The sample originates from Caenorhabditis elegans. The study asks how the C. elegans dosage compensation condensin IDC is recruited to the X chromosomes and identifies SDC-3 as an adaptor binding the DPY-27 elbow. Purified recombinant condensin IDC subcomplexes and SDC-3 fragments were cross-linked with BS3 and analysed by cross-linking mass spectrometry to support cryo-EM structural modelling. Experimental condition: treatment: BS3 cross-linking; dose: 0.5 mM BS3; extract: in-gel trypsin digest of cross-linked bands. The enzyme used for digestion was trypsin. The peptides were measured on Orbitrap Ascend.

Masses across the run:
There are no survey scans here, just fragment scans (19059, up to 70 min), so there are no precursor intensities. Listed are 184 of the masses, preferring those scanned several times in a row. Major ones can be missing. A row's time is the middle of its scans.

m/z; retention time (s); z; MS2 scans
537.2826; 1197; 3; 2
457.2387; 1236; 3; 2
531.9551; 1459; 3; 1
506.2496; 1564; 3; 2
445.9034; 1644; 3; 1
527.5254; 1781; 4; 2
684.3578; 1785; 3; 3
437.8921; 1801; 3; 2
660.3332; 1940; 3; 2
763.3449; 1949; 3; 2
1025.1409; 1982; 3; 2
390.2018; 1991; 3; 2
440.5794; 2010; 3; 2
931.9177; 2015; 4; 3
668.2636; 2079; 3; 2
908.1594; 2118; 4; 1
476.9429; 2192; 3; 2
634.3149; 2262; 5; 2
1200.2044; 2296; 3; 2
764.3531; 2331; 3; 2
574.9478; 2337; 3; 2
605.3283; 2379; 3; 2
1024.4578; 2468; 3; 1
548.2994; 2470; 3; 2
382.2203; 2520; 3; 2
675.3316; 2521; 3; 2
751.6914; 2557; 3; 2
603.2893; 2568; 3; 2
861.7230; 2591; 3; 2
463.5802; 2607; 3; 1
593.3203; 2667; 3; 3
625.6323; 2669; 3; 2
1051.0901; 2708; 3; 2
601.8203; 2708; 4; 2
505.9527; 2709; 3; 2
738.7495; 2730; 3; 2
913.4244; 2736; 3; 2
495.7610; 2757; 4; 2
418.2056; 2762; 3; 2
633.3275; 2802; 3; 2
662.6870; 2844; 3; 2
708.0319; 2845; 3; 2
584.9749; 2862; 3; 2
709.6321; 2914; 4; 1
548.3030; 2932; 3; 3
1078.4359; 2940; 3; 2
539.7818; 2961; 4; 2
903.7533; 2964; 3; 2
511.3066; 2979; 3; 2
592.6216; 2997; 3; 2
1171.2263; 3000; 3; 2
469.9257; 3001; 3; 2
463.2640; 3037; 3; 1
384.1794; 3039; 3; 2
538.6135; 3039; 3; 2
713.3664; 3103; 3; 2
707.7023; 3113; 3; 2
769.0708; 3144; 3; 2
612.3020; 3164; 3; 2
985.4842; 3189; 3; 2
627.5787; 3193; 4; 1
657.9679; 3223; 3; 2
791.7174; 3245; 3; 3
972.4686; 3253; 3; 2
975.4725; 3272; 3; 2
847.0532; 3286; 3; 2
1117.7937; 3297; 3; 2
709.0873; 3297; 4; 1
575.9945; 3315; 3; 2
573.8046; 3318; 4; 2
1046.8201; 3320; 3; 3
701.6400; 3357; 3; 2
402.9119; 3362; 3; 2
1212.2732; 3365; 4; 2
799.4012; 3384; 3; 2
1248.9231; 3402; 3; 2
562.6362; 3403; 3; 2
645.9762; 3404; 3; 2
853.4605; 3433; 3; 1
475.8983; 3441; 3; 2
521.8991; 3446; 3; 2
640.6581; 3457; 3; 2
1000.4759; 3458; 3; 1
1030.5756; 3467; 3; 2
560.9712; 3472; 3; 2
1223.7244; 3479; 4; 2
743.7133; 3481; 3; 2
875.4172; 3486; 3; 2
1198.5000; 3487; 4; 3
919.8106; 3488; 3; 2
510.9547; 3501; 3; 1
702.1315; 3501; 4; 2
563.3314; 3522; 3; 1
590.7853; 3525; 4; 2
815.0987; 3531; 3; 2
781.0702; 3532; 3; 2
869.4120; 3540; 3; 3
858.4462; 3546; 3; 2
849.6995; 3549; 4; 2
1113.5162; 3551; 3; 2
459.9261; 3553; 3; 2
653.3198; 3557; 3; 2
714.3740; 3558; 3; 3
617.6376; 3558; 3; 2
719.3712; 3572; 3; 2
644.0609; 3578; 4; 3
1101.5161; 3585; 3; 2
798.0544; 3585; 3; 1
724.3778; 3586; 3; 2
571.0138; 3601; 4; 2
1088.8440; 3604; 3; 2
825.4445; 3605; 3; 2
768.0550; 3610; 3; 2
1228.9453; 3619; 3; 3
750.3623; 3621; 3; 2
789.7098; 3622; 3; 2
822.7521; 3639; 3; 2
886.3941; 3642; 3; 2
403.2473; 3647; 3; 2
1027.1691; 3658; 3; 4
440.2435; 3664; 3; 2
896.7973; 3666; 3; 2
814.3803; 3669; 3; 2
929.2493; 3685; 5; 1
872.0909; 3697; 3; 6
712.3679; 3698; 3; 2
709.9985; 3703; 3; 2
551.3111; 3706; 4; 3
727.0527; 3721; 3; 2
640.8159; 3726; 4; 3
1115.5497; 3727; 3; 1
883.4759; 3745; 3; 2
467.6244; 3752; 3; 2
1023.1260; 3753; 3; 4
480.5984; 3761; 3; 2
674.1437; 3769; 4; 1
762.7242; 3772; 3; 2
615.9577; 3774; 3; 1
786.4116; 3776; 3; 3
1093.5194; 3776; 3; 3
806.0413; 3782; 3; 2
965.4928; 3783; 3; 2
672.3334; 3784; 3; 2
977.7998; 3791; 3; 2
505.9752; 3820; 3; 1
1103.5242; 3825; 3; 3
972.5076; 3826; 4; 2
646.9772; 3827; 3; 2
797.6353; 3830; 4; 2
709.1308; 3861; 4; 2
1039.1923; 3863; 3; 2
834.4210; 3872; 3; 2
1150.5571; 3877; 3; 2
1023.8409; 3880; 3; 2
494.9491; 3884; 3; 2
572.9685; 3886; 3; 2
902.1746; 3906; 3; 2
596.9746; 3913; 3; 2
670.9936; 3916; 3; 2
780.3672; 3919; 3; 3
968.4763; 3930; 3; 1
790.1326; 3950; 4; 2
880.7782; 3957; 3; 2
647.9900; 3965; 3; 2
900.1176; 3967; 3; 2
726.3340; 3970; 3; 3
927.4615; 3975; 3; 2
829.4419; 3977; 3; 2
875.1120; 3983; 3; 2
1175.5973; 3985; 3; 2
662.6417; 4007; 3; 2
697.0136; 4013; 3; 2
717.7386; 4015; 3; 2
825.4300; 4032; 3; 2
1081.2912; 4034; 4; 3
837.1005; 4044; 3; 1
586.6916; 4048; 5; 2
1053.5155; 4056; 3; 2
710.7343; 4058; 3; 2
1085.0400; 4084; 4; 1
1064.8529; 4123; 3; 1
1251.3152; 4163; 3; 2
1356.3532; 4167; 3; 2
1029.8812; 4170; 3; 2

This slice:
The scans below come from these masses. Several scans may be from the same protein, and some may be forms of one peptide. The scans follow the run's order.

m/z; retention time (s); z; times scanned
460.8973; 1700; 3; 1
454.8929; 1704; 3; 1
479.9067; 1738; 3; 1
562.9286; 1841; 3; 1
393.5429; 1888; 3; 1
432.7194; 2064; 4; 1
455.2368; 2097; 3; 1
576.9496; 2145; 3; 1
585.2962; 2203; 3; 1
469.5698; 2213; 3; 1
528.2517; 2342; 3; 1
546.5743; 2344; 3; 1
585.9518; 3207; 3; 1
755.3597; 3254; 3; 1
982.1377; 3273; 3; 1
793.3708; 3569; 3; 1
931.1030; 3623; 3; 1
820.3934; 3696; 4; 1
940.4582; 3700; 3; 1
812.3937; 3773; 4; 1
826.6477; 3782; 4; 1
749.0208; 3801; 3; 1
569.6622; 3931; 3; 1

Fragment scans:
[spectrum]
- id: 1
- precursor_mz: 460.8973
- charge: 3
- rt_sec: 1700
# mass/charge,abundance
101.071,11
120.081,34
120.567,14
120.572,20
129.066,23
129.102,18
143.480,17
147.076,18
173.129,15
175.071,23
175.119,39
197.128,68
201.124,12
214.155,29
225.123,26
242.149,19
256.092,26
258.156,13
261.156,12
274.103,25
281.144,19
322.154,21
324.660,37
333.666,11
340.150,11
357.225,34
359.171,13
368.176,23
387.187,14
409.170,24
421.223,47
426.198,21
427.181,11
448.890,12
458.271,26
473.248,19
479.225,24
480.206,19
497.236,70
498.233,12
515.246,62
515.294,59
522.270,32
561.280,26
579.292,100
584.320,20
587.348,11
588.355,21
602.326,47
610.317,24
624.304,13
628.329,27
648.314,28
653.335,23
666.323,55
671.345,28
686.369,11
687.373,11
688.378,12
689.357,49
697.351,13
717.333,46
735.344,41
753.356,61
Ion assignments:
| m/z | ion |
|---|---|
| 175.119 | y1 |
| 322.154 | y2 |
| 421.223 | y3 |
| 522.270 | y4 |
| 579.292 | y5 |
| 666.323 | y6 |
| 333.666 | y6^2+ |
| 753.356 | y7 |
| 242.149 | b2 |
| 515.246 | b5 |
| 628.329 | b6 |
| 258.156 | y2-CH4SO |
| 357.225 | y3-CH4SO |
| 458.271 | y4-CH4SO |
| 515.294 | y5-CH4SO |
| 561.280 | y5-H2O |
| 281.144 | y5-H2O^2+ |
| 602.326 | y6-CH4SO |
| 648.314 | y6-H2O |
| 324.660 | y6-H2O^2+ |
| 689.357 | y7-CH4SO |
| 735.344 | y7-H2O |
| 368.176 | y7-H2O^2+ |
| 225.123 | b2-NH3 |
| 340.150 | b3-NH3 |
| 426.198 | b4-H2O |
| 427.181 | b4-NH3 |
| 497.236 | b5-H2O |
| 610.317 | b6-H2O |
| 697.351 | b7-H2O |
| 101.071 | a1 |
| 214.155 | a2 |
| 147.076 | int. SS-CO |
| 173.129 | int. LS-CO |
| 175.071 | int. SS |
| 201.124 | int. LS |
| 256.092 | int. DSA-H2O |
| 274.103 | int. DSA |
| 387.187 | int. IDSA |
Leading candidate: QIDSALSSGTVM(ox)R
P(correct): 99%
Not ruled out: n/a

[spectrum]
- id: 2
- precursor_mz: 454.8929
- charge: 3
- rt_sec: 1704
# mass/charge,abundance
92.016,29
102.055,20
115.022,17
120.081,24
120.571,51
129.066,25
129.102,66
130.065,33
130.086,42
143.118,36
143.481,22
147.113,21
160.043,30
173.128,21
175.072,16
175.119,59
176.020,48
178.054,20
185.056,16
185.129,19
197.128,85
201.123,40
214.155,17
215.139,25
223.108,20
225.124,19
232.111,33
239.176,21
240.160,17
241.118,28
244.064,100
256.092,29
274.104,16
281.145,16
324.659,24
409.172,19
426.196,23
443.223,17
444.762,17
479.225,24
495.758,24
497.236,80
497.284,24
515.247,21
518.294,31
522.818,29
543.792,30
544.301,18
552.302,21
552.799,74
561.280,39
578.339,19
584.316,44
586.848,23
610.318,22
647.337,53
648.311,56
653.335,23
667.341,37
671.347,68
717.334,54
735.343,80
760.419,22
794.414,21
Ion assignments:
| m/z | ion |
|---|---|
| 175.119 | y1 |
| 561.280 | y5 |
| 281.145 | y5^2+ |
| 648.311 | y6 |
| 324.659 | y6^2+ |
| 735.343 | y7 |
| 515.247 | b5 |
| 497.284 | y5-CH4SO |
| 584.316 | y6-CH4SO |
| 671.347 | y7-CH4SO |
| 717.334 | y7-H2O |
| 225.124 | b2-NH3 |
| 426.196 | b4-H2O |
| 497.236 | b5-H2O |
| 610.318 | b6-H2O |
| 214.155 | a2 |
| 256.092 | int. DSA-H2O |
| 274.104 | int. DSA |
Leading candidate: QIDSALSSGT(-h2o)VM(ox)R
P(correct): 40%
Not ruled out: n/a

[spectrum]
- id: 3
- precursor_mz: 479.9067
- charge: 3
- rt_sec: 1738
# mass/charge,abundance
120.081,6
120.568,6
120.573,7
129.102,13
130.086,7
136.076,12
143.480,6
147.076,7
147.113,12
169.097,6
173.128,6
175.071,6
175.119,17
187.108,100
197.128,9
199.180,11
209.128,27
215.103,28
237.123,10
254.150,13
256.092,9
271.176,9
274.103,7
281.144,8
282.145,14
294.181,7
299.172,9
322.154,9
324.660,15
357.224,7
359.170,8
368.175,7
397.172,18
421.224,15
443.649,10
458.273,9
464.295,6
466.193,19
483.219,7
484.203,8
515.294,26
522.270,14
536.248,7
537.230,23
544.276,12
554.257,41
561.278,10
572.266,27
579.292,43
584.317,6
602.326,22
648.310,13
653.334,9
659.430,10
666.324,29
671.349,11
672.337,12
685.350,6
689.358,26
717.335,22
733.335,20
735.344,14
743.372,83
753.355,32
Relative to scan 1, this peptide measures about 57.03 Da heavier. Shared peaks include scan 1's y1, y2, y3, y4, y5, y6 and y7. Moved by the same mass: that scan's b2 to 299.172, b5 to 572.266, b6 to 685.350.
Ion assignments:
| m/z | ion |
|---|---|
| 175.119 | y1 |
| 322.154 | y2 |
| 421.224 | y3 |
| 522.270 | y4 |
| 579.292 | y5 |
| 666.324 | y6 |
| 753.355 | y7 |
| 299.172 | b2 |
| 572.266 | b5 |
| 685.350 | b6 |
| 357.224 | y3-CH4SO |
| 458.273 | y4-CH4SO |
| 515.294 | y5-CH4SO |
| 561.278 | y5-H2O |
| 281.144 | y5-H2O^2+ |
| 602.326 | y6-CH4SO |
| 648.310 | y6-H2O |
| 324.660 | y6-H2O^2+ |
| 689.358 | y7-CH4SO |
| 735.344 | y7-H2O |
| 368.175 | y7-H2O^2+ |
| 282.145 | b2-NH3 |
| 397.172 | b3-NH3 |
| 483.219 | b4-H2O |
| 484.203 | b4-NH3 |
| 554.257 | b5-H2O |
| 271.176 | a2 |
| 544.276 | a5 |
| 256.092 | int. DSA-H2O |
| 274.103 | int. DSA |
Leading candidate: (cam)-QIDSALSSGTVM(ox)R
P(correct): 75%
Not ruled out: n/a

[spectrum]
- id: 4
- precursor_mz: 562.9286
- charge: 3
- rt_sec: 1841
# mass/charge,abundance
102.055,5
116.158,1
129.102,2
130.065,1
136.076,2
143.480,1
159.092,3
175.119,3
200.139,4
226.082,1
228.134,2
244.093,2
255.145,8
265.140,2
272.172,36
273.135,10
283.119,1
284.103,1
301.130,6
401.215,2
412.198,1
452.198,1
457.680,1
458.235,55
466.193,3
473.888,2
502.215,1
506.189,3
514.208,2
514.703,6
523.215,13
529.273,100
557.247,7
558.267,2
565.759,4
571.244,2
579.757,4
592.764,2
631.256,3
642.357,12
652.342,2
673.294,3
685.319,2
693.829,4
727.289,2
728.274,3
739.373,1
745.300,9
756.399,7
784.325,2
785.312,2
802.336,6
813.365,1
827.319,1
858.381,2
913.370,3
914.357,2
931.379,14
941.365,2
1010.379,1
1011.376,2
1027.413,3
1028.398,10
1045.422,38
Ion assignments:
| m/z | ion |
|---|---|
| 175.119 | y1 |
| 272.172 | y2 |
| 401.215 | y3 |
| 458.235 | y4 |
| 529.273 | y5 |
| 265.140 | y5^2+ |
| 642.357 | y6 |
| 756.399 | y7 |
| 693.829 | y12^2+ |
| 301.130 | b2 |
| 558.267 | b4 |
| 673.294 | b5 |
| 802.336 | b6 |
| 931.379 | b7 |
| 466.193 | b7^2+ |
| 1045.422 | b8 |
| 523.215 | b8^2+ |
| 579.757 | b9^2+ |
| 255.145 | y2-NH3 |
| 739.373 | y7-NH3 |
| 685.319 | y12-NH3^2+ |
| 283.119 | b2-H2O |
| 284.103 | b2-NH3 |
| 412.198 | b3-NH3 |
| 784.325 | b6-H2O |
| 785.312 | b6-NH3 |
| 913.370 | b7-H2O |
| 914.357 | b7-NH3 |
| 457.680 | b7-NH3^2+ |
| 1027.413 | b8-H2O |
| 1028.398 | b8-NH3 |
| 514.208 | b8-H2O^2+ |
| 514.703 | b8-NH3^2+ |
| 571.244 | b9-NH3^2+ |
| 273.135 | a2 |
| 557.247 | p-NH3^3+ |
| 200.139 | int. NI-CO |
| 226.082 | int. EN-H2O |
| 228.134 | int. NI |
| 244.093 | int. EN |
| 502.215 | int. KEDE |
| 102.055 | immonium E |
| 159.092 | immonium W |
Leading candidate: NWKEDEENIAGEPR
P(correct): 99%
Not ruled out: n/a

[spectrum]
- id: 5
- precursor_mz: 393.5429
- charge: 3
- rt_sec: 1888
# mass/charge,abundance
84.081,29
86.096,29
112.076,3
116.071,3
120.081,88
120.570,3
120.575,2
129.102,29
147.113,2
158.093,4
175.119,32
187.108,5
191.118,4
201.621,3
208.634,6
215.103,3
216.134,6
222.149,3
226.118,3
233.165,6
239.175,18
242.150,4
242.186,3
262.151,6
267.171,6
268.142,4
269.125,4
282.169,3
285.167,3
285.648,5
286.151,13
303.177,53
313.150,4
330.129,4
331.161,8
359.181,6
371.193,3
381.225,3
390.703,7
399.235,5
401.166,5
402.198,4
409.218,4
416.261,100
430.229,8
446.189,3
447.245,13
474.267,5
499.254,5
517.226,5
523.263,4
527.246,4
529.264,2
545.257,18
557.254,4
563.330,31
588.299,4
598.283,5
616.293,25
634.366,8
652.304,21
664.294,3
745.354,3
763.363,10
Ion assignments:
| m/z | ion |
|---|---|
| 175.119 | y1 |
| 303.177 | y2 |
| 416.261 | y3 |
| 208.634 | y3^2+ |
| 563.330 | y4 |
| 282.169 | y4^2+ |
| 634.366 | y5 |
| 216.134 | b2 |
| 331.161 | b3 |
| 430.229 | b4 |
| 545.257 | b5 |
| 616.293 | b6 |
| 763.363 | b7 |
| 158.093 | y1-NH3 |
| 285.167 | y2-H2O |
| 286.151 | y2-NH3 |
| 399.235 | y3-NH3 |
| 313.150 | b3-H2O |
| 527.246 | b5-H2O |
| 598.283 | b6-H2O |
| 745.354 | b7-H2O |
| 588.299 | a6 |
| 187.108 | int. DV-CO |
| 215.103 | int. DV |
| 242.150 | int. LQ |
| 330.129 | int. DVD |
| 401.166 | int. DVDA |
| 84.081 | immonium K-NH3 |
| 86.096 | immonium L/I |
| 120.081 | immonium F |
Leading candidate: SKDVDAFLQR
P(correct): 99%
Not ruled out: n/a

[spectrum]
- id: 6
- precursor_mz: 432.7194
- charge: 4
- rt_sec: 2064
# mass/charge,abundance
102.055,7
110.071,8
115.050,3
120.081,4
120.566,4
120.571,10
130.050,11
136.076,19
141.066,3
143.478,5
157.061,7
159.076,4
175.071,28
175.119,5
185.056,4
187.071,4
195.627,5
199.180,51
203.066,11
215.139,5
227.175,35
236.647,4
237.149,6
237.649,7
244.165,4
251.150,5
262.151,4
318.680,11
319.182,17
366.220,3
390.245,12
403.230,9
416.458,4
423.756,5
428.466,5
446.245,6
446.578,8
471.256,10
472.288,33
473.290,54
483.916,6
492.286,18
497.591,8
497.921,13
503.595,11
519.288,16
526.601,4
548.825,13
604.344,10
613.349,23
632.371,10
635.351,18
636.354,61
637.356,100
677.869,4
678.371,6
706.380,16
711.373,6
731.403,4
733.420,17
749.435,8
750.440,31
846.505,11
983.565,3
Ion assignments:
| m/z | ion |
|---|---|
| 390.245 | y3 |
| 195.627 | y3^2+ |
| 519.288 | y4 |
| 632.371 | y5 |
| 733.420 | y6 |
| 846.505 | y7 |
| 423.756 | y7^2+ |
| 983.565 | y8 |
| 492.286 | y8^2+ |
| 548.825 | y9^2+ |
| 366.220 | y9^3+ |
| 613.349 | y10^2+ |
| 677.869 | y11^2+ |
| 706.380 | y12^2+ |
| 471.256 | y12^3+ |
| 203.066 | b2 |
| 604.344 | y10-H2O^2+ |
| 185.056 | b2-H2O |
| 175.071 | a2 |
| 428.466 | p-NH3^4+ |
| 102.055 | immonium E |
| 110.071 | immonium H |
| 678.371 | y11^2+ isotope |
Leading candidate: DSNGEEIHLTLESRK
P(correct): 99%
Not ruled out: n/a

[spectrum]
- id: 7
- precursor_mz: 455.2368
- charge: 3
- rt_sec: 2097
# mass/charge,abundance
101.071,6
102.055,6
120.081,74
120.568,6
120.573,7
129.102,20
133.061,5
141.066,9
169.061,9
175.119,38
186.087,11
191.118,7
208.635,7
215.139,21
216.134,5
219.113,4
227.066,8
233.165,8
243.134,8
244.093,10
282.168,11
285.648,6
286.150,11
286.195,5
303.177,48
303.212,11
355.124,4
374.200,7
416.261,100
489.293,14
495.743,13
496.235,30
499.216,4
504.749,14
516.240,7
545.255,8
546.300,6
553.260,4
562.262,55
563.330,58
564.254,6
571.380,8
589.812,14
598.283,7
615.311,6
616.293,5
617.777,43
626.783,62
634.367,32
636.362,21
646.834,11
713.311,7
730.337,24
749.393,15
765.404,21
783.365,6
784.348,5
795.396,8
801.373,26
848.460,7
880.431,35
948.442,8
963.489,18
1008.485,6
Relative to scan 5, this peptide measures about 185.08 Da heavier. The peaks in common include scan 5's y1, y2, y3, y3^2+, y4, y4^2+ and y5. Moved by the same mass: scan 5's b3 to 516.240 (b5 here), b4 to 615.311 (b6 here), b5 to 730.337 (b7 here), b6 to 801.373 (b8 here), b7 to 948.442 (b9 here).
Ion assignments:
| m/z | ion |
|---|---|
| 175.119 | y1 |
| 303.177 | y2 |
| 416.261 | y3 |
| 208.635 | y3^2+ |
| 563.330 | y4 |
| 282.168 | y4^2+ |
| 634.367 | y5 |
| 749.393 | y6 |
| 848.460 | y7 |
| 963.489 | y8 |
| 546.300 | y9^2+ |
| 589.812 | y10^2+ |
| 646.834 | y11^2+ |
| 186.087 | b2 |
| 516.240 | b5 |
| 615.311 | b6 |
| 730.337 | b7 |
| 801.373 | b8 |
| 948.442 | b9 |
| 286.150 | y2-NH3 |
| 169.061 | b2-NH3 |
| 499.216 | b5-NH3 |
| 598.283 | b6-NH3 |
| 713.311 | b7-NH3 |
| 783.365 | b8-H2O |
| 784.348 | b8-NH3 |
| 191.118 | int. AF-CO |
| 216.134 | int. SK |
| 219.113 | int. AF |
| 101.071 | immonium Q |
| 120.081 | immonium F |
Leading candidate: ANSKDVDAFLQR
P(correct): 99%
Not ruled out: n/a
Probable co-eluting peptide: IEDQDEFWKR (3+, m/z 455.89): b2 243.134, y2 303.212, y3 489.293, y4 636.362, y5 765.404, y6 880.431, y7 1008.485

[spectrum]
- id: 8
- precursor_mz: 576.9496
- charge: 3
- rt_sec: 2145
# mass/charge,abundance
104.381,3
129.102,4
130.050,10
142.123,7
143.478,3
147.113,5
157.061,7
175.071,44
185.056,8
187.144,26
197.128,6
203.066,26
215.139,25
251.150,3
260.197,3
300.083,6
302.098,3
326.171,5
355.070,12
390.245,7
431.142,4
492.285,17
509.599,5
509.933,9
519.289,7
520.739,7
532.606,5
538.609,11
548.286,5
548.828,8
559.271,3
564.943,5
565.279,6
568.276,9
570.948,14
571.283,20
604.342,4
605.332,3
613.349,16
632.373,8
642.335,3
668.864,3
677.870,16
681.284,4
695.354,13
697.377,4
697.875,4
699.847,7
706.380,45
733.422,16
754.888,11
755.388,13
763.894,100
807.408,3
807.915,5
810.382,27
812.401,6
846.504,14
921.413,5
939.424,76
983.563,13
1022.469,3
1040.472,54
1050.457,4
Compared with scan 6, this peptide measures about 0.98 Da heavier. Shared peaks include that scan's y6, y7, y8, y8^2+, y9^2+, y10^2+, y11^2+ and y12^2+.
Ion assignments:
| m/z | ion |
|---|---|
| 147.113 | y1 |
| 390.245 | y3 |
| 519.289 | y4 |
| 632.373 | y5 |
| 733.422 | y6 |
| 846.504 | y7 |
| 983.563 | y8 |
| 492.285 | y8^2+ |
| 548.828 | y9^2+ |
| 613.349 | y10^2+ |
| 677.870 | y11^2+ |
| 706.380 | y12^2+ |
| 763.894 | y13^2+ |
| 509.599 | y13^3+ |
| 807.408 | y14^2+ |
| 538.609 | y14^3+ |
| 203.066 | b2 |
| 129.102 | y1-H2O |
| 604.342 | y10-H2O^2+ |
| 668.864 | y11-H2O^2+ |
| 697.377 | y12-H2O^2+ |
| 754.888 | y13-H2O^2+ |
| 755.388 | y13-NH3^2+ |
| 185.056 | b2-H2O |
| 300.083 | b3-H2O |
| 175.071 | a2 |
| 570.948 | p-H2O^3+ |
| 187.144 | int. LT-CO |
| 197.128 | int. LT-H2O |
| 215.139 | int. LT |
| 251.150 | int. IH |
| 302.098 | int. N(deam)GE |
| 431.142 | int. N(deam)GEE |
| 509.933 | y13^3+ isotope |
| 571.283 | p-H2O^3+ isotope |
| 697.875 | y12-H2O^2+ isotope |
| 807.915 | y14^2+ isotope |
Leading candidate: DSN(deam)GEEIHLTLESRK
P(correct): 99%
Not ruled out: n/a

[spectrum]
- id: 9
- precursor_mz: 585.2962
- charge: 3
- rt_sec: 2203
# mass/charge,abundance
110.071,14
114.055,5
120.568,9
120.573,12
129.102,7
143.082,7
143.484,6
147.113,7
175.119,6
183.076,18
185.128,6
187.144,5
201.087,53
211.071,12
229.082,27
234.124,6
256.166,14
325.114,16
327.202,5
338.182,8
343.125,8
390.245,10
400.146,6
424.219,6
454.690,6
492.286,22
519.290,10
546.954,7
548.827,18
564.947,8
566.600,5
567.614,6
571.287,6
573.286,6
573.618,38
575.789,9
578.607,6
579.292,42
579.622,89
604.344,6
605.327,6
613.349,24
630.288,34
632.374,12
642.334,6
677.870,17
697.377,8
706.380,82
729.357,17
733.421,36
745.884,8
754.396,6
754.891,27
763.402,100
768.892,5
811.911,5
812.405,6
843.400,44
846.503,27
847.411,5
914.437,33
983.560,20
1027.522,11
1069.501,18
Relative to scan 6, this peptide measures about 26.02 Da heavier. Shared peaks include that scan's y6, y7, y8, y8^2+, y9^2+, y10^2+, y11^2+ and y12^2+. Shifted by that mass: scan 6's b2 to 229.082.
Ion assignments:
| m/z | ion |
|---|---|
| 147.113 | y1 |
| 390.245 | y3 |
| 519.290 | y4 |
| 632.374 | y5 |
| 733.421 | y6 |
| 846.503 | y7 |
| 983.560 | y8 |
| 492.286 | y8^2+ |
| 548.827 | y9^2+ |
| 613.349 | y10^2+ |
| 677.870 | y11^2+ |
| 706.380 | y12^2+ |
| 763.402 | y13^2+ |
| 229.082 | b2 |
| 343.125 | b3 |
| 400.146 | b4 |
| 454.690 | b8^2+ |
| 129.102 | y1-H2O |
| 604.344 | y10-H2O^2+ |
| 697.377 | y12-H2O^2+ |
| 754.396 | y13-H2O^2+ |
| 754.891 | y13-NH3^2+ |
| 211.071 | b2-H2O |
| 325.114 | b3-H2O |
| 114.055 | a1 |
| 201.087 | a2 |
| 579.292 | p-H2O^3+ |
| 579.622 | p-NH3^3+ |
| 110.071 | immonium H |
Leading candidate: (+26)-DSNGEEIHLTLESRK
P(correct): 85%
Not ruled out: n/a

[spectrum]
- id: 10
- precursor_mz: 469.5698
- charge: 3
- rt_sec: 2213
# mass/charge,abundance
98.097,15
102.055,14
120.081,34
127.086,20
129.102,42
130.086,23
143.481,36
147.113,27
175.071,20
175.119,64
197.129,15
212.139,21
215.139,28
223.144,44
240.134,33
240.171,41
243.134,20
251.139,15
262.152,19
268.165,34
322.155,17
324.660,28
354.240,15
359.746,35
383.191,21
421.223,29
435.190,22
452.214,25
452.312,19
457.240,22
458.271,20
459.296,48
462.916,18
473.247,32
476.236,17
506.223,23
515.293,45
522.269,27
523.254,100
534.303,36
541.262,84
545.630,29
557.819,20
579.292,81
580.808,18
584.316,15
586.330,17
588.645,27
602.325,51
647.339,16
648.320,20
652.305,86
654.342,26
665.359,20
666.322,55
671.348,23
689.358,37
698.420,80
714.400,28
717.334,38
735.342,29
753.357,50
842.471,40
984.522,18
Relative to scan 1, the neutral mass is about 26.02 Da heavier. The peaks in common include scan 1's y1, y2, y3, y4, y5, y6 and y7. Moved by the same mass: scan 1's b2 to 268.165, b5 to 541.262, b6 to 654.342.
Ion assignments:
| m/z | ion |
|---|---|
| 175.119 | y1 |
| 322.155 | y2 |
| 421.223 | y3 |
| 522.269 | y4 |
| 579.292 | y5 |
| 666.322 | y6 |
| 753.357 | y7 |
| 268.165 | b2 |
| 383.191 | b3 |
| 541.262 | b5 |
| 654.342 | b6 |
| 458.271 | y4-CH4SO |
| 515.293 | y5-CH4SO |
| 602.325 | y6-CH4SO |
| 648.320 | y6-H2O |
| 324.660 | y6-H2O^2+ |
| 689.358 | y7-CH4SO |
| 735.342 | y7-H2O |
| 251.139 | b2-NH3 |
| 452.214 | b4-H2O |
| 523.254 | b5-H2O |
| 127.086 | a1 |
| 240.171 | a2 |
Leading candidate: (+26)-QIDSALSSGTVM(ox)R
P(correct): 90%
Not ruled out: n/a

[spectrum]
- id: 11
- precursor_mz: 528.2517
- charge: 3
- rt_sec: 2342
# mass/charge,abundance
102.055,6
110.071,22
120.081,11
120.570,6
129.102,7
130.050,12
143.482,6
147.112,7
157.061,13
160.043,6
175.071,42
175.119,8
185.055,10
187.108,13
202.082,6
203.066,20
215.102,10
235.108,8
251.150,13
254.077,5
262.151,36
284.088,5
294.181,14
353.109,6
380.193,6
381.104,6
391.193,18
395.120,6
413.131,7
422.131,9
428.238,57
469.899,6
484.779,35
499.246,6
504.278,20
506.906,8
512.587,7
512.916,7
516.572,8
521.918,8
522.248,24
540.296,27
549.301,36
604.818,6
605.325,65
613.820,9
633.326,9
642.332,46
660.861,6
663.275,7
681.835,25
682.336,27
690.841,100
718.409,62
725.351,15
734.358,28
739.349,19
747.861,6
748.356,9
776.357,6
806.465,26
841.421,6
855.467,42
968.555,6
Compared with scan 8, the neutral mass is about 146.09 Da lighter. Shared peaks include scan 8's b2. Moved by the same mass, divided by the ion's charge: that scan's y13^2+ to 690.841 (y12^2+ here), y14^2+ to 734.358 (y13^2+ here).
Ion assignments:
| m/z | ion |
|---|---|
| 175.119 | y1 |
| 262.151 | y2 |
| 391.193 | y3 |
| 504.278 | y4 |
| 605.325 | y5 |
| 718.409 | y6 |
| 855.467 | y7 |
| 428.238 | y7^2+ |
| 968.555 | y8 |
| 484.779 | y8^2+ |
| 549.301 | y9^2+ |
| 613.820 | y10^2+ |
| 642.332 | y11^2+ |
| 690.841 | y12^2+ |
| 734.358 | y13^2+ |
| 203.066 | b2 |
| 540.296 | y9-H2O^2+ |
| 604.818 | y10-H2O^2+ |
| 633.326 | y11-H2O^2+ |
| 681.835 | y12-H2O^2+ |
| 725.351 | y13-H2O^2+ |
| 185.055 | b2-H2O |
| 175.071 | a2 |
| 522.248 | p-H2O^3+ |
| 251.150 | int. IH |
| 284.088 | int. N(-nh3)GE |
| 380.193 | int. EIH |
| 413.131 | int. N(-nh3)GEE |
| 102.055 | immonium E |
| 110.071 | immonium H |
| 682.336 | y12-H2O^2+ isotope |
Leading candidate: DSN(-nh3)GEEIHLTLESR
P(correct): 90%
Not ruled out: n/a

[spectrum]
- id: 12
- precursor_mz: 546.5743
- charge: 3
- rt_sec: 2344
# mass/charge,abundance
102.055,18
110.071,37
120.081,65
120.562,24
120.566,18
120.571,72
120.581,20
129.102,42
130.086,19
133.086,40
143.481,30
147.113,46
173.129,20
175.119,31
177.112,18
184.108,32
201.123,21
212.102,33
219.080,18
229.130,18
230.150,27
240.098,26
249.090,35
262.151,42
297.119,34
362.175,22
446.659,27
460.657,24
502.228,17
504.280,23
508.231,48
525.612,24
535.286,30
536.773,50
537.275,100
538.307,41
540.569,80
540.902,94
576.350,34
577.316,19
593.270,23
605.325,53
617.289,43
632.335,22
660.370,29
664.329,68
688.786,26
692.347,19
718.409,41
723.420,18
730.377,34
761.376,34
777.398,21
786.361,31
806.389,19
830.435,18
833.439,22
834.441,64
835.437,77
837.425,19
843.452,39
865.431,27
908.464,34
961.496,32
Ion assignments:
| m/z | ion |
|---|---|
| 175.119 | y1 |
| 262.151 | y2 |
| 504.280 | y4 |
| 605.325 | y5 |
| 718.409 | y6 |
| 508.231 | y13^3+ |
| 460.657 | b8^2+ |
| 688.786 | b12^2+ |
| 540.569 | p-H2O^3+ |
| 540.902 | p-NH3^3+ |
| 102.055 | immonium E |
| 110.071 | immonium H |
Leading candidate: DSNGEEIHLTLESR and a calcium ion in place of two protons (+37.947 Da), position not fixed by the fragments
P(correct): 40%
Not ruled out: n/a

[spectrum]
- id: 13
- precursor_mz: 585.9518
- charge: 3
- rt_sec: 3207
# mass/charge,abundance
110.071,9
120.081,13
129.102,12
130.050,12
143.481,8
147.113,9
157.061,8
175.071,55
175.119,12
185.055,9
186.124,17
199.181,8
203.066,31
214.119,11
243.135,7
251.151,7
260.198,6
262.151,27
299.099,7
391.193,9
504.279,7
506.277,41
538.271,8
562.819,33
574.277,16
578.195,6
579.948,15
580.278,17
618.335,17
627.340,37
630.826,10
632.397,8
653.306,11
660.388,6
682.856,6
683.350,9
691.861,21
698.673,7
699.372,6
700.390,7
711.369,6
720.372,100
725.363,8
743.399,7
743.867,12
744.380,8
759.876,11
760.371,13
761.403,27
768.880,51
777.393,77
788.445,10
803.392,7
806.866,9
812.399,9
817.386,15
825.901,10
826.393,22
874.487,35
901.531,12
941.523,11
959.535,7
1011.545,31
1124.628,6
Compared with scan 6, the neutral mass is about 27.99 Da heavier. Shared peaks include scan 6's b2. Shifted by that mass, divided by the ion's charge: that scan's y6 to 761.403, y7 to 874.487, y8 to 1011.545, y8^2+ to 506.277, y9^2+ to 562.819.
Ion assignments:
| m/z | ion |
|---|---|
| 147.113 | y1 |
| 761.403 | y6 |
| 874.487 | y7 |
| 1011.545 | y8 |
| 506.277 | y8^2+ |
| 1124.628 | y9 |
| 562.819 | y9^2+ |
| 627.340 | y10^2+ |
| 691.861 | y11^2+ |
| 720.372 | y12^2+ |
| 777.393 | y13^2+ |
| 203.066 | b2 |
| 129.102 | y1-H2O |
| 743.399 | y6-H2O |
| 744.380 | y6-NH3 |
| 618.335 | y10-H2O^2+ |
| 682.856 | y11-H2O^2+ |
| 683.350 | y11-NH3^2+ |
| 711.369 | y12-H2O^2+ |
| 768.880 | y13-NH3^2+ |
| 812.399 | y14-NH3^2+ |
| 185.055 | b2-H2O |
| 299.099 | b3-H2O |
| 175.071 | a2 |
| 579.948 | p-H2O^3+ |
| 580.278 | p-NH3^3+ |
| 110.071 | immonium H |
Leading candidate: DSNGEEIHLTLES(fo)RK
P(correct): 55%
Not ruled out: DSNGEEIHLT(fo)LESRK (prob. 30%)

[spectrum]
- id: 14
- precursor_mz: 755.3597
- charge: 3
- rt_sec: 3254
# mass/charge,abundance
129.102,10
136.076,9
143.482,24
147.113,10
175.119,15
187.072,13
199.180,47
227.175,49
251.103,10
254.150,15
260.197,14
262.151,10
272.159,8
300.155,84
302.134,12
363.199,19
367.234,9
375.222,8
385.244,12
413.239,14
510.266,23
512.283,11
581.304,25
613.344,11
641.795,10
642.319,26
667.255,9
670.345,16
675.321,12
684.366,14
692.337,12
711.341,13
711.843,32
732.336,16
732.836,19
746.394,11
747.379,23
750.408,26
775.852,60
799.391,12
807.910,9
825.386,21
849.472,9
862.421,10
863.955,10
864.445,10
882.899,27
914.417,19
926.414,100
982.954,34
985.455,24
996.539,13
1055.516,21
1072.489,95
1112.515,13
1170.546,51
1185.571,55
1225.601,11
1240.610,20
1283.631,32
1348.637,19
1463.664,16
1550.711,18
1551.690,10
Ion assignments:
| m/z | ion |
|---|---|
| 147.113 | y1 |
| 260.197 | y2 |
| 375.222 | y3 |
| 512.283 | y4 |
| 684.366 | y6 |
| 799.391 | y7 |
| 914.417 | y8 |
| 985.455 | y9 |
| 1072.489 | y10 |
| 1185.571 | y11 |
| 1348.637 | y12 |
| 1463.664 | y13 |
| 732.336 | y13^2+ |
| 1550.711 | y14 |
| 775.852 | y14^2+ |
| 825.386 | y15^2+ |
| 882.899 | y16^2+ |
| 926.414 | y17^2+ |
| 982.954 | y18^2+ |
| 187.072 | b2 |
| 300.155 | b3 |
| 413.239 | b4 |
| 129.102 | y1-H2O |
| 272.159 | a3 |
| 385.244 | a4 |
| 199.180 | int. LL-CO |
| 227.175 | int. LL |
| 302.134 | int. SDV |
| 136.076 | immonium Y |
| 732.836 | y13^2+ isotope |
Leading candidate: ADLLSDVSN(deam)YISADDTAHDLK
P(correct): 98%
Not ruled out: n/a

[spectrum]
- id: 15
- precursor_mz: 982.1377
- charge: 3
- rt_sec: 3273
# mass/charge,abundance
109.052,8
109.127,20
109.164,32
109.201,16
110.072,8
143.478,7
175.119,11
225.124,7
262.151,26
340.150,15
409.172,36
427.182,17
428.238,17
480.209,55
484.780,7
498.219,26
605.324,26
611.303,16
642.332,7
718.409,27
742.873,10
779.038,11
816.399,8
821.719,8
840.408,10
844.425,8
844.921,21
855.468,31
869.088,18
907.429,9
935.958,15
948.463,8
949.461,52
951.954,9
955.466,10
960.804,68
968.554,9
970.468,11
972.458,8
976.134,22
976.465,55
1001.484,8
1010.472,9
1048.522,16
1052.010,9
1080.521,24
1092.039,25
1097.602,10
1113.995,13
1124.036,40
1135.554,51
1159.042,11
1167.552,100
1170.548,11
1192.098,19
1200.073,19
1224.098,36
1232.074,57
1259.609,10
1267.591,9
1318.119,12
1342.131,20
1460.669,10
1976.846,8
Against scan 11, the neutral mass is about 1361.66 Da heavier. Shared peaks include that scan's y2, y5, y6, y7, y7^2+, y8, y8^2+ and y11^2+.
Ion assignments:
| m/z | ion |
|---|---|
| 175.119 | y1 |
| 262.151 | y2 |
| 605.324 | y5 |
| 718.409 | y6 |
| 855.468 | y7 |
| 428.238 | y7^2+ |
| 968.554 | y8 |
| 484.780 | y8^2+ |
| 1097.602 | y9 |
| 642.332 | y11^2+ |
| 742.873 | y13^2+ |
| 951.954 | y16^2+ |
| 1001.484 | y17^2+ |
| 1052.010 | y18^2+ |
| 1080.521 | y19^2+ |
| 1124.036 | y20^2+ |
| 1167.552 | y21^2+ |
| 1224.098 | y22^2+ |
| 1259.609 | y23^2+ |
| 869.088 | y24^3+ |
| 907.429 | y25^3+ |
| 225.124 | b2 |
| 340.150 | b3 |
| 427.182 | b4 |
| 498.219 | b5 |
| 611.303 | b6 |
| 1460.669 | b14 |
| 1976.846 | b19 |
| 1113.995 | b21^2+ |
| 1170.548 | b22^2+ |
| 1342.131 | b25^2+ |
| 1048.522 | y19-CH4SO^2+ |
| 1092.039 | y20-CH4SO^2+ |
| 1135.554 | y21-CH4SO^2+ |
| 1159.042 | y21-NH3^2+ |
| 1192.098 | y22-CH4SO^2+ |
| 409.172 | b4-H2O |
| 480.209 | b5-H2O |
| 960.804 | p-CH4SO^3+ |
| 976.134 | p-H2O^3+ |
| 976.465 | p-NH3^3+ |
| 110.072 | immonium H |
Leading candidate: (pyro)-QIDSALSSGTVM(ox)RDSNGEEIHLTLESR
P(correct): 99%
Not ruled out: n/a

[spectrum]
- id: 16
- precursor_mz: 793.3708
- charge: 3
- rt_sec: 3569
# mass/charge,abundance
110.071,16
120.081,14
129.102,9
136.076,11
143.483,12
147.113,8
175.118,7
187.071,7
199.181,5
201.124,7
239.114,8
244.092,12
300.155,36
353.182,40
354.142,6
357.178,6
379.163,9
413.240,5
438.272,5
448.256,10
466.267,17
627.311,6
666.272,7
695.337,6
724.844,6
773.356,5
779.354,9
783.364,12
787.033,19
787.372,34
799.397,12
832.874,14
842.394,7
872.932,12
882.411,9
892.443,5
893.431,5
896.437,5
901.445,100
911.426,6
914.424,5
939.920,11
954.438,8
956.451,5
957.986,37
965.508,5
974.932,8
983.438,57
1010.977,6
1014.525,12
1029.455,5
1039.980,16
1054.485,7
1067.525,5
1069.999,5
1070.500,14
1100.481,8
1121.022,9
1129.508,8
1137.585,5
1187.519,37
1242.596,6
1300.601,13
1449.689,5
Against scan 14, this peptide measures about 114.03 Da heavier. Shared peaks include scan 14's b2, b3 and b4. Moved by the same mass, divided by the ion's charge: that scan's y14^2+ to 832.874 (y15^2+ here), y15^2+ to 882.411 (y16^2+ here), y16^2+ to 939.920 (y17^2+ here), y17^2+ to 983.438 (y18^2+ here), y18^2+ to 1039.980 (y19^2+ here).
Ion assignments:
| m/z | ion |
|---|---|
| 627.311 | y5 |
| 799.397 | y7 |
| 914.424 | y8 |
| 1029.455 | y9 |
| 1100.481 | y10 |
| 1187.519 | y11 |
| 1300.601 | y12 |
| 832.874 | y15^2+ |
| 882.411 | y16^2+ |
| 939.920 | y17^2+ |
| 983.438 | y18^2+ |
| 1039.980 | y19^2+ |
| 187.071 | b2 |
| 300.155 | b3 |
| 413.240 | b4 |
| 974.932 | y18-NH3^2+ |
| 787.372 | p-H2O^3+ |
| 110.071 | immonium H |
| 136.076 | immonium Y |
Leading candidate: ADLLSDVSNYISADDTAHDLKD
P(correct): 99%
Not ruled out: n/a

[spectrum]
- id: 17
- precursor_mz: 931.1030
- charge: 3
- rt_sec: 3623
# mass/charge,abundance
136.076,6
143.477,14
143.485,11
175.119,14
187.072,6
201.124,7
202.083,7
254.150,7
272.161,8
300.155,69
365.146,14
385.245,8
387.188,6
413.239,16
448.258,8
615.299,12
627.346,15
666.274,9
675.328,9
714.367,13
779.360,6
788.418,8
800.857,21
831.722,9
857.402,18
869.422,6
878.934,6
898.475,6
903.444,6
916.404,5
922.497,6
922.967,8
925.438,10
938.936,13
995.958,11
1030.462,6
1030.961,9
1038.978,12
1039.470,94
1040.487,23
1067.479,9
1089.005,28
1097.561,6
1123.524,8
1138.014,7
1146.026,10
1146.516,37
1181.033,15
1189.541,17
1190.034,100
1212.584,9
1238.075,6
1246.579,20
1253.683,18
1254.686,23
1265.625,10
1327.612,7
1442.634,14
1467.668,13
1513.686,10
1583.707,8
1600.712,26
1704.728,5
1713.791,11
Relative to scan 16, the neutral mass is about 413.20 Da heavier. Shared peaks include that scan's b2, b3 and b4. Shifted by that mass: scan 16's y5 to 1040.487 (y9 here), y7 to 1212.584 (y11 here), y8 to 1327.612 (y12 here), y9 to 1442.634 (y13 here), y10 to 1513.686 (y14 here).
Ion assignments:
| m/z | ion |
|---|---|
| 675.328 | y6 |
| 788.418 | y7 |
| 903.444 | y8 |
| 1040.487 | y9 |
| 1212.584 | y11 |
| 1327.612 | y12 |
| 1442.634 | y13 |
| 1513.686 | y14 |
| 1600.712 | y15 |
| 800.857 | y15^2+ |
| 1713.791 | y16 |
| 857.402 | y16^2+ |
| 938.936 | y17^2+ |
| 995.958 | y18^2+ |
| 1039.470 | y19^2+ |
| 1089.005 | y20^2+ |
| 1146.516 | y21^2+ |
| 1190.034 | y22^2+ |
| 1246.579 | y23^2+ |
| 187.072 | b2 |
| 300.155 | b3 |
| 413.239 | b4 |
| 615.299 | b6 |
| 714.367 | b7 |
| 1030.462 | y19-H2O^2+ |
| 1030.961 | y19-NH3^2+ |
| 1138.014 | y21-NH3^2+ |
| 1181.033 | y22-H2O^2+ |
| 1238.075 | y23-NH3^2+ |
| 272.161 | a3 |
| 385.245 | a4 |
| 925.438 | p-NH3^3+ |
| 201.124 | int. LS |
| 202.083 | int. SN |
| 365.146 | int. SNY |
| 387.188 | int. ISAD |
| 136.076 | immonium Y |
Leading candidate: ADLLSDVSNYISADDTAHDLKDANID
P(correct): 99%
Not ruled out: n/a

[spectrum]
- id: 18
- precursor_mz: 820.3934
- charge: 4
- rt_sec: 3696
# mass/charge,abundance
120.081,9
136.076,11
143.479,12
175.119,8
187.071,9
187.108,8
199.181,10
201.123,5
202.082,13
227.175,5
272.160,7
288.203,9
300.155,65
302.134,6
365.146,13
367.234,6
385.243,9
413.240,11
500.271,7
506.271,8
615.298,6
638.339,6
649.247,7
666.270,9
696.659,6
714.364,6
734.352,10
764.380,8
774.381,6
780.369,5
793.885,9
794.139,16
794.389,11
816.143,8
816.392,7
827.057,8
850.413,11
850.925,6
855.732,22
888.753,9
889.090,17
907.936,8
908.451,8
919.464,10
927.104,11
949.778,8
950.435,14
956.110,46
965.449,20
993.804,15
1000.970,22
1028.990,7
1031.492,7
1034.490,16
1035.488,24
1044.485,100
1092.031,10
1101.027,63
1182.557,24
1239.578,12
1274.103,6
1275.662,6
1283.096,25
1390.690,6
Against scan 17, this peptide measures about 487.26 Da heavier. Shared peaks include that scan's b2, b3, b4, b6 and b7. Shifted by that mass, divided by the ion's charge: that scan's y7 to 1275.662 (y10 here), y8 to 1390.690 (y11 here), y15^2+ to 1044.485 (y18^2+ here), y16^2+ to 1101.027 (y19^2+ here), y17^2+ to 1182.557 (y20^2+ here).
Ion assignments:
| m/z | ion |
|---|---|
| 175.119 | y1 |
| 288.203 | y2 |
| 506.271 | y3 |
| 919.464 | y7 |
| 1034.490 | y8 |
| 1275.662 | y10 |
| 638.339 | y10^2+ |
| 1390.690 | y11 |
| 764.380 | y12^2+ |
| 907.936 | y15^2+ |
| 965.449 | y16^2+ |
| 1000.970 | y17^2+ |
| 1044.485 | y18^2+ |
| 696.659 | y18^3+ |
| 1101.027 | y19^2+ |
| 734.352 | y19^3+ |
| 1182.557 | y20^2+ |
| 1239.578 | y21^2+ |
| 1283.096 | y22^2+ |
| 855.732 | y22^3+ |
| 888.753 | y23^3+ |
| 927.104 | y24^3+ |
| 956.110 | y25^3+ |
| 993.804 | y26^3+ |
| 1031.492 | y27^3+ |
| 187.071 | b2 |
| 300.155 | b3 |
| 413.240 | b4 |
| 500.271 | b5 |
| 615.298 | b6 |
| 714.364 | b7 |
| 1035.488 | b28^3+ |
| 1092.031 | y19-H2O^2+ |
| 272.160 | a3 |
| 385.243 | a4 |
| 187.108 | int. VS |
| 199.181 | int. LL-CO |
| 201.123 | int. LS |
| 202.082 | int. SN |
| 227.175 | int. LL |
| 302.134 | int. SDV |
| 365.146 | int. SNY |
| 136.076 | immonium Y |
| 889.090 | y23^3+ isotope |
Leading candidate: ADLLSDVSNYISADDTAHDLKDANIDW(diox)LR
P(correct): 90%
Not ruled out: n/a

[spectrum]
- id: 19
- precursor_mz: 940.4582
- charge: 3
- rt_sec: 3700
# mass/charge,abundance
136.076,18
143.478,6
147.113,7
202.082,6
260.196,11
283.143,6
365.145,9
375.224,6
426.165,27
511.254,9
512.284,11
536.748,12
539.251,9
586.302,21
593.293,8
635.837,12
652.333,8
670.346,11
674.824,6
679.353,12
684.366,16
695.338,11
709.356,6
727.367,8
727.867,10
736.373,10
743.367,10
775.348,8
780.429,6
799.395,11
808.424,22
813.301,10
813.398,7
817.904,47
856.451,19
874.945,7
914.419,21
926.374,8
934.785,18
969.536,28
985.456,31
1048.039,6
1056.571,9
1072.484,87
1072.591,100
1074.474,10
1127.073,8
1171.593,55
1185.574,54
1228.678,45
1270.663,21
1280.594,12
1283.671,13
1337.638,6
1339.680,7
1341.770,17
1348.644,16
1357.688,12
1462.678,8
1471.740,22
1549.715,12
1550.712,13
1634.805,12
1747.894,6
Compared with scan 14, the neutral mass is about 555.30 Da heavier. The peaks in common include that scan's y4, y6, y7, y8, y9, y10, y11 and y12.
Ion assignments:
| m/z | ion |
|---|---|
| 147.113 | y1 |
| 260.196 | y2 |
| 375.224 | y3 |
| 512.284 | y4 |
| 684.366 | y6 |
| 799.395 | y7 |
| 914.419 | y8 |
| 985.456 | y9 |
| 1072.484 | y10 |
| 536.748 | y10^2+ |
| 1185.574 | y11 |
| 593.293 | y11^2+ |
| 1348.644 | y12 |
| 674.824 | y12^2+ |
| 1462.678 | y13 |
| 1549.715 | y14 |
| 743.367 | b7 |
| 856.451 | b8 |
| 969.536 | b9 |
| 1056.571 | b10 |
| 1171.593 | b11 |
| 586.302 | b11^2+ |
| 1270.663 | b12 |
| 635.837 | b12^2+ |
| 1357.688 | b13 |
| 679.353 | b13^2+ |
| 1471.740 | b14 |
| 736.373 | b14^2+ |
| 1634.805 | b15 |
| 817.904 | b15^2+ |
| 1747.894 | b16 |
| 1280.594 | b24^2+ |
| 1339.680 | b13-H2O |
| 670.346 | b13-H2O^2+ |
| 727.367 | b14-H2O^2+ |
| 727.867 | b14-NH3^2+ |
| 934.785 | p-NH3^3+ |
| 202.082 | int. SN |
| 365.145 | int. SNY |
| 136.076 | immonium Y |
| 1550.712 | y14 isotope |
Leading candidate: ATDLRADLLSDVSNYISADDTAHDLK
P(correct): 99%
Not ruled out: n/a

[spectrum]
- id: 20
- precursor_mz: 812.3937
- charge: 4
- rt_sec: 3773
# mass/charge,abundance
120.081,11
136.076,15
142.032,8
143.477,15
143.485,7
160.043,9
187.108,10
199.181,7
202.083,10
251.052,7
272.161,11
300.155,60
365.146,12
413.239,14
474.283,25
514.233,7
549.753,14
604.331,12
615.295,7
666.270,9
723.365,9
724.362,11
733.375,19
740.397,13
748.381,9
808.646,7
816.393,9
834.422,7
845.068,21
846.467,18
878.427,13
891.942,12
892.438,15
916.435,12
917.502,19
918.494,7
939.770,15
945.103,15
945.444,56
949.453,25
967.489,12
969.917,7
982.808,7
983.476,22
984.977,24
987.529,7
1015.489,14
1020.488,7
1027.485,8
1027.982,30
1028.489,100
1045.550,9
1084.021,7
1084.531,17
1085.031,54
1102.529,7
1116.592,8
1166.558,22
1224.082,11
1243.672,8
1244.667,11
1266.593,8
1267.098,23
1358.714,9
Relative to scan 18, this peptide measures about 32.00 Da lighter. Recurring here: that scan's b3, b4 and b6. Shifted by that mass, divided by the ion's charge: that scan's y3 to 474.283, y10 to 1243.672, y11 to 1358.714, y12^2+ to 748.381, y15^2+ to 891.942.
Ion assignments:
| m/z | ion |
|---|---|
| 474.283 | y3 |
| 1243.672 | y10 |
| 1358.714 | y11 |
| 748.381 | y12^2+ |
| 834.422 | y14^2+ |
| 891.942 | y15^2+ |
| 949.453 | y16^2+ |
| 984.977 | y17^2+ |
| 1028.489 | y18^2+ |
| 1085.031 | y19^2+ |
| 1166.558 | y20^2+ |
| 1267.098 | y22^2+ |
| 845.068 | y22^3+ |
| 916.435 | y24^3+ |
| 945.444 | y25^3+ |
| 300.155 | b3 |
| 413.239 | b4 |
| 615.295 | b6 |
| 272.161 | a3 |
| 187.108 | int. VS |
| 202.083 | int. SN |
| 365.146 | int. SNY |
| 136.076 | immonium Y |
| 892.438 | y15^2+ isotope |
| 1244.667 | y10 isotope |
Leading candidate: ADLLSDVSNYISADDTAHDLKDANIDWLR
P(correct): 99%
Not ruled out: n/a

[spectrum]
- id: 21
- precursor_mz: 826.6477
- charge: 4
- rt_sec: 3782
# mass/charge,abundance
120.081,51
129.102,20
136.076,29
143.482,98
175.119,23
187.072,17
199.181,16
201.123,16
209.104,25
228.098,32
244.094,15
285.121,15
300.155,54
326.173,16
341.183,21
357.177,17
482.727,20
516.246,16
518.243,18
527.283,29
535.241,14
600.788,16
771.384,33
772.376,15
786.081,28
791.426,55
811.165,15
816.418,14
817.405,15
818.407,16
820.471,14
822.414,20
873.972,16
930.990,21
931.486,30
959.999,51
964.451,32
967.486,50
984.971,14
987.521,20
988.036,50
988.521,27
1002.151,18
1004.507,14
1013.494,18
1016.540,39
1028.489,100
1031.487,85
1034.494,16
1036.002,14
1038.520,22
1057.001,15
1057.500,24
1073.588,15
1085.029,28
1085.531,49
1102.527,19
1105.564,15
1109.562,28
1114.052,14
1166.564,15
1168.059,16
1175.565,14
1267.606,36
Ion assignments:
| m/z | ion |
|---|---|
| 175.119 | y1 |
| 984.971 | y17^2+ |
| 1028.489 | y18^2+ |
| 1085.029 | y19^2+ |
| 1166.564 | y20^2+ |
| 964.451 | y25^3+ |
| 1002.151 | y26^3+ |
| 187.072 | b2 |
| 300.155 | b3 |
| 771.384 | b7 |
| 136.076 | immonium Y |
| 1085.531 | y19^2+ isotope |
Leading candidate: ADLLSD(cam)VSNYISADDTAHDLKDANIDWLR
P(correct): 25%
Not ruled out: AD(cam)LLSDVSNYISADDTAHDLKDANIDWLR (prob. 5%)

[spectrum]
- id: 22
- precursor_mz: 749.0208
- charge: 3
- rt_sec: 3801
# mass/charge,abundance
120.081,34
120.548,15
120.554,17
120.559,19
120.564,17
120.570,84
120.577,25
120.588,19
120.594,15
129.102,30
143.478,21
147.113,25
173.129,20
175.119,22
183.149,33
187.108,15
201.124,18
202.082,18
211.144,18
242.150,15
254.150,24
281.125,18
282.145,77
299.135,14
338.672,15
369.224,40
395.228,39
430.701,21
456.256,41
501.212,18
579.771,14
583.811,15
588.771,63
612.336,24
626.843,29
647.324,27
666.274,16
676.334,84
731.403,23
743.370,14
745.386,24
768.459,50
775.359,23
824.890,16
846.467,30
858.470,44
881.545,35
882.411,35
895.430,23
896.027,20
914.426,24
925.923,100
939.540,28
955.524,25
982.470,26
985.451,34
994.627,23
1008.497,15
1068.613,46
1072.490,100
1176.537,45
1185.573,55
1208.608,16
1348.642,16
Relative to scan 14, the neutral mass is about 19.02 Da lighter. Shared peaks include that scan's y1, y8, y9, y10, y11 and y12.
Ion assignments:
| m/z | ion |
|---|---|
| 147.113 | y1 |
| 914.426 | y8 |
| 985.451 | y9 |
| 1072.490 | y10 |
| 1185.573 | y11 |
| 1348.642 | y12 |
| 775.359 | y14^2+ |
| 824.890 | y15^2+ |
| 882.411 | y16^2+ |
| 925.923 | y17^2+ |
| 982.470 | y18^2+ |
| 282.145 | b3 |
| 395.228 | b4 |
| 129.102 | y1-H2O |
| 254.150 | a3 |
Leading candidate: AD(-h2o)LLSDVSNYISADDTAHDLK
P(correct): 85%
Not ruled out: n/a

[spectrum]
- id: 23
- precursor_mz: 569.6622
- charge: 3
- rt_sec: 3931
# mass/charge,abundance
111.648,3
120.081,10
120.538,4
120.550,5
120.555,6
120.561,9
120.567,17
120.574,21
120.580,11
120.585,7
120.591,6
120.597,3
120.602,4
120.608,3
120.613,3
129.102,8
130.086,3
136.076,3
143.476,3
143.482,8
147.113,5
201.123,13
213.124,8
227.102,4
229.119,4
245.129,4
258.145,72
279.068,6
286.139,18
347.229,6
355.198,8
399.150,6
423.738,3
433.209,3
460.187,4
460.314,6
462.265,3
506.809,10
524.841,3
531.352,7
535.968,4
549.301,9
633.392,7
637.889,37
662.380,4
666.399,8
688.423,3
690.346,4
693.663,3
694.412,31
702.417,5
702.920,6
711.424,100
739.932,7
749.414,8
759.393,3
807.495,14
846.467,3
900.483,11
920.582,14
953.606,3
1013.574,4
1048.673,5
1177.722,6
Ion assignments:
| m/z | ion |
|---|---|
| 147.113 | y1 |
| 347.229 | y3 |
| 460.314 | y4 |
| 531.352 | y5 |
| 694.412 | y6 |
| 807.495 | y7 |
| 920.582 | y8 |
| 1048.673 | y9 |
| 524.841 | y9^2+ |
| 1177.722 | y10 |
| 637.889 | y11^2+ |
| 711.424 | y12^2+ |
| 286.139 | b2 |
| 433.209 | b3 |
| 900.483 | b7 |
| 1013.574 | b8 |
| 129.102 | y1-H2O |
| 130.086 | y1-NH3 |
| 702.417 | y12-H2O^2+ |
| 258.145 | a2 |
| 201.123 | int. LS |
| 227.102 | int. PE |
| 245.129 | int. FP |
| 355.198 | int. PEK |
| 120.081 | immonium F |
| 136.076 | immonium Y |
| 702.920 | y12-H2O^2+ isotope |
Leading candidate: (cam)-DIFPEKLIYALSIK
P(correct): 45%
Not ruled out: D(cam)IFPEKLIYALSIK (prob. 25%)

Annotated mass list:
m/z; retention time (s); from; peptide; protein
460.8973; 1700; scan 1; QIDSALSSGTVM(ox)R; dpy-26
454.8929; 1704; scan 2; QIDSALSSGT(-h2o)VM(ox)R (only a guess); dpy-26, if the peptide is right
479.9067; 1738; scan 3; (cam)-QIDSALSSGTVM(ox)R (uncertain); dpy-26, if the peptide is right
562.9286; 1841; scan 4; NWKEDEENIAGEPR; dpy-26
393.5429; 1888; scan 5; SKDVDAFLQR; dpy-26
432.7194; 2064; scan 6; DSNGEEIHLTLESRK; dpy-26
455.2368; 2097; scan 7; ANSKDVDAFLQR; dpy-26
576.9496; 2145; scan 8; DSN(deam)GEEIHLTLESRK; dpy-26
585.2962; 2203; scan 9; (+26)-DSNGEEIHLTLESRK; dpy-26
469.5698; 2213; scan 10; (+26)-QIDSALSSGTVM(ox)R; dpy-26
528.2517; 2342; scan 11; DSN(-nh3)GEEIHLTLESR; dpy-26
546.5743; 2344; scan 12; DSNGEEIHLTLESR with a calcium ion in place of two protons (+37.947 Da); the site is not settled (only a guess); dpy-26, if the peptide is right
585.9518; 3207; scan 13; DSNGEEIHLTLES(fo)RK (site uncertain); dpy-26
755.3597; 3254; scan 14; ADLLSDVSN(deam)YISADDTAHDLK; dpy-26
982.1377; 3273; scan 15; (pyro)-QIDSALSSGTVM(ox)RDSNGEEIHLTLESR; dpy-26
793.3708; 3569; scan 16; ADLLSDVSNYISADDTAHDLKD; dpy-26
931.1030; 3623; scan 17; ADLLSDVSNYISADDTAHDLKDANID; dpy-26
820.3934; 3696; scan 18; ADLLSDVSNYISADDTAHDLKDANIDW(diox)LR; dpy-26
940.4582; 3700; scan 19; ATDLRADLLSDVSNYISADDTAHDLK; dpy-26
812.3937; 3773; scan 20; ADLLSDVSNYISADDTAHDLKDANIDWLR; dpy-26
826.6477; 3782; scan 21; ADLLSD(cam)VSNYISADDTAHDLKDANIDWLR (only a guess); dpy-26, if the peptide is right
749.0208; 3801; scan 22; AD(-h2o)LLSDVSNYISADDTAHDLK; dpy-26
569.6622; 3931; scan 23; (cam)-DIFPEKLIYALSIK (only a guess); dpy-26, if the peptide is right

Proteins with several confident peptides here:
- Scans 1, 4, 5, 6, 7, 8, 9, 10, 11, 13, 14, 15, 16, 17, 18, 19, 20 and 22: 12 peptides of Condensin complex subunit dpy-26 (dpy-26, G5EGE9). These scans cover residues 121-148, 185-198, 203-214 and 230-263 of its 1263 residues. Scans 2, 3, 12, 21 and 23 may belong here too.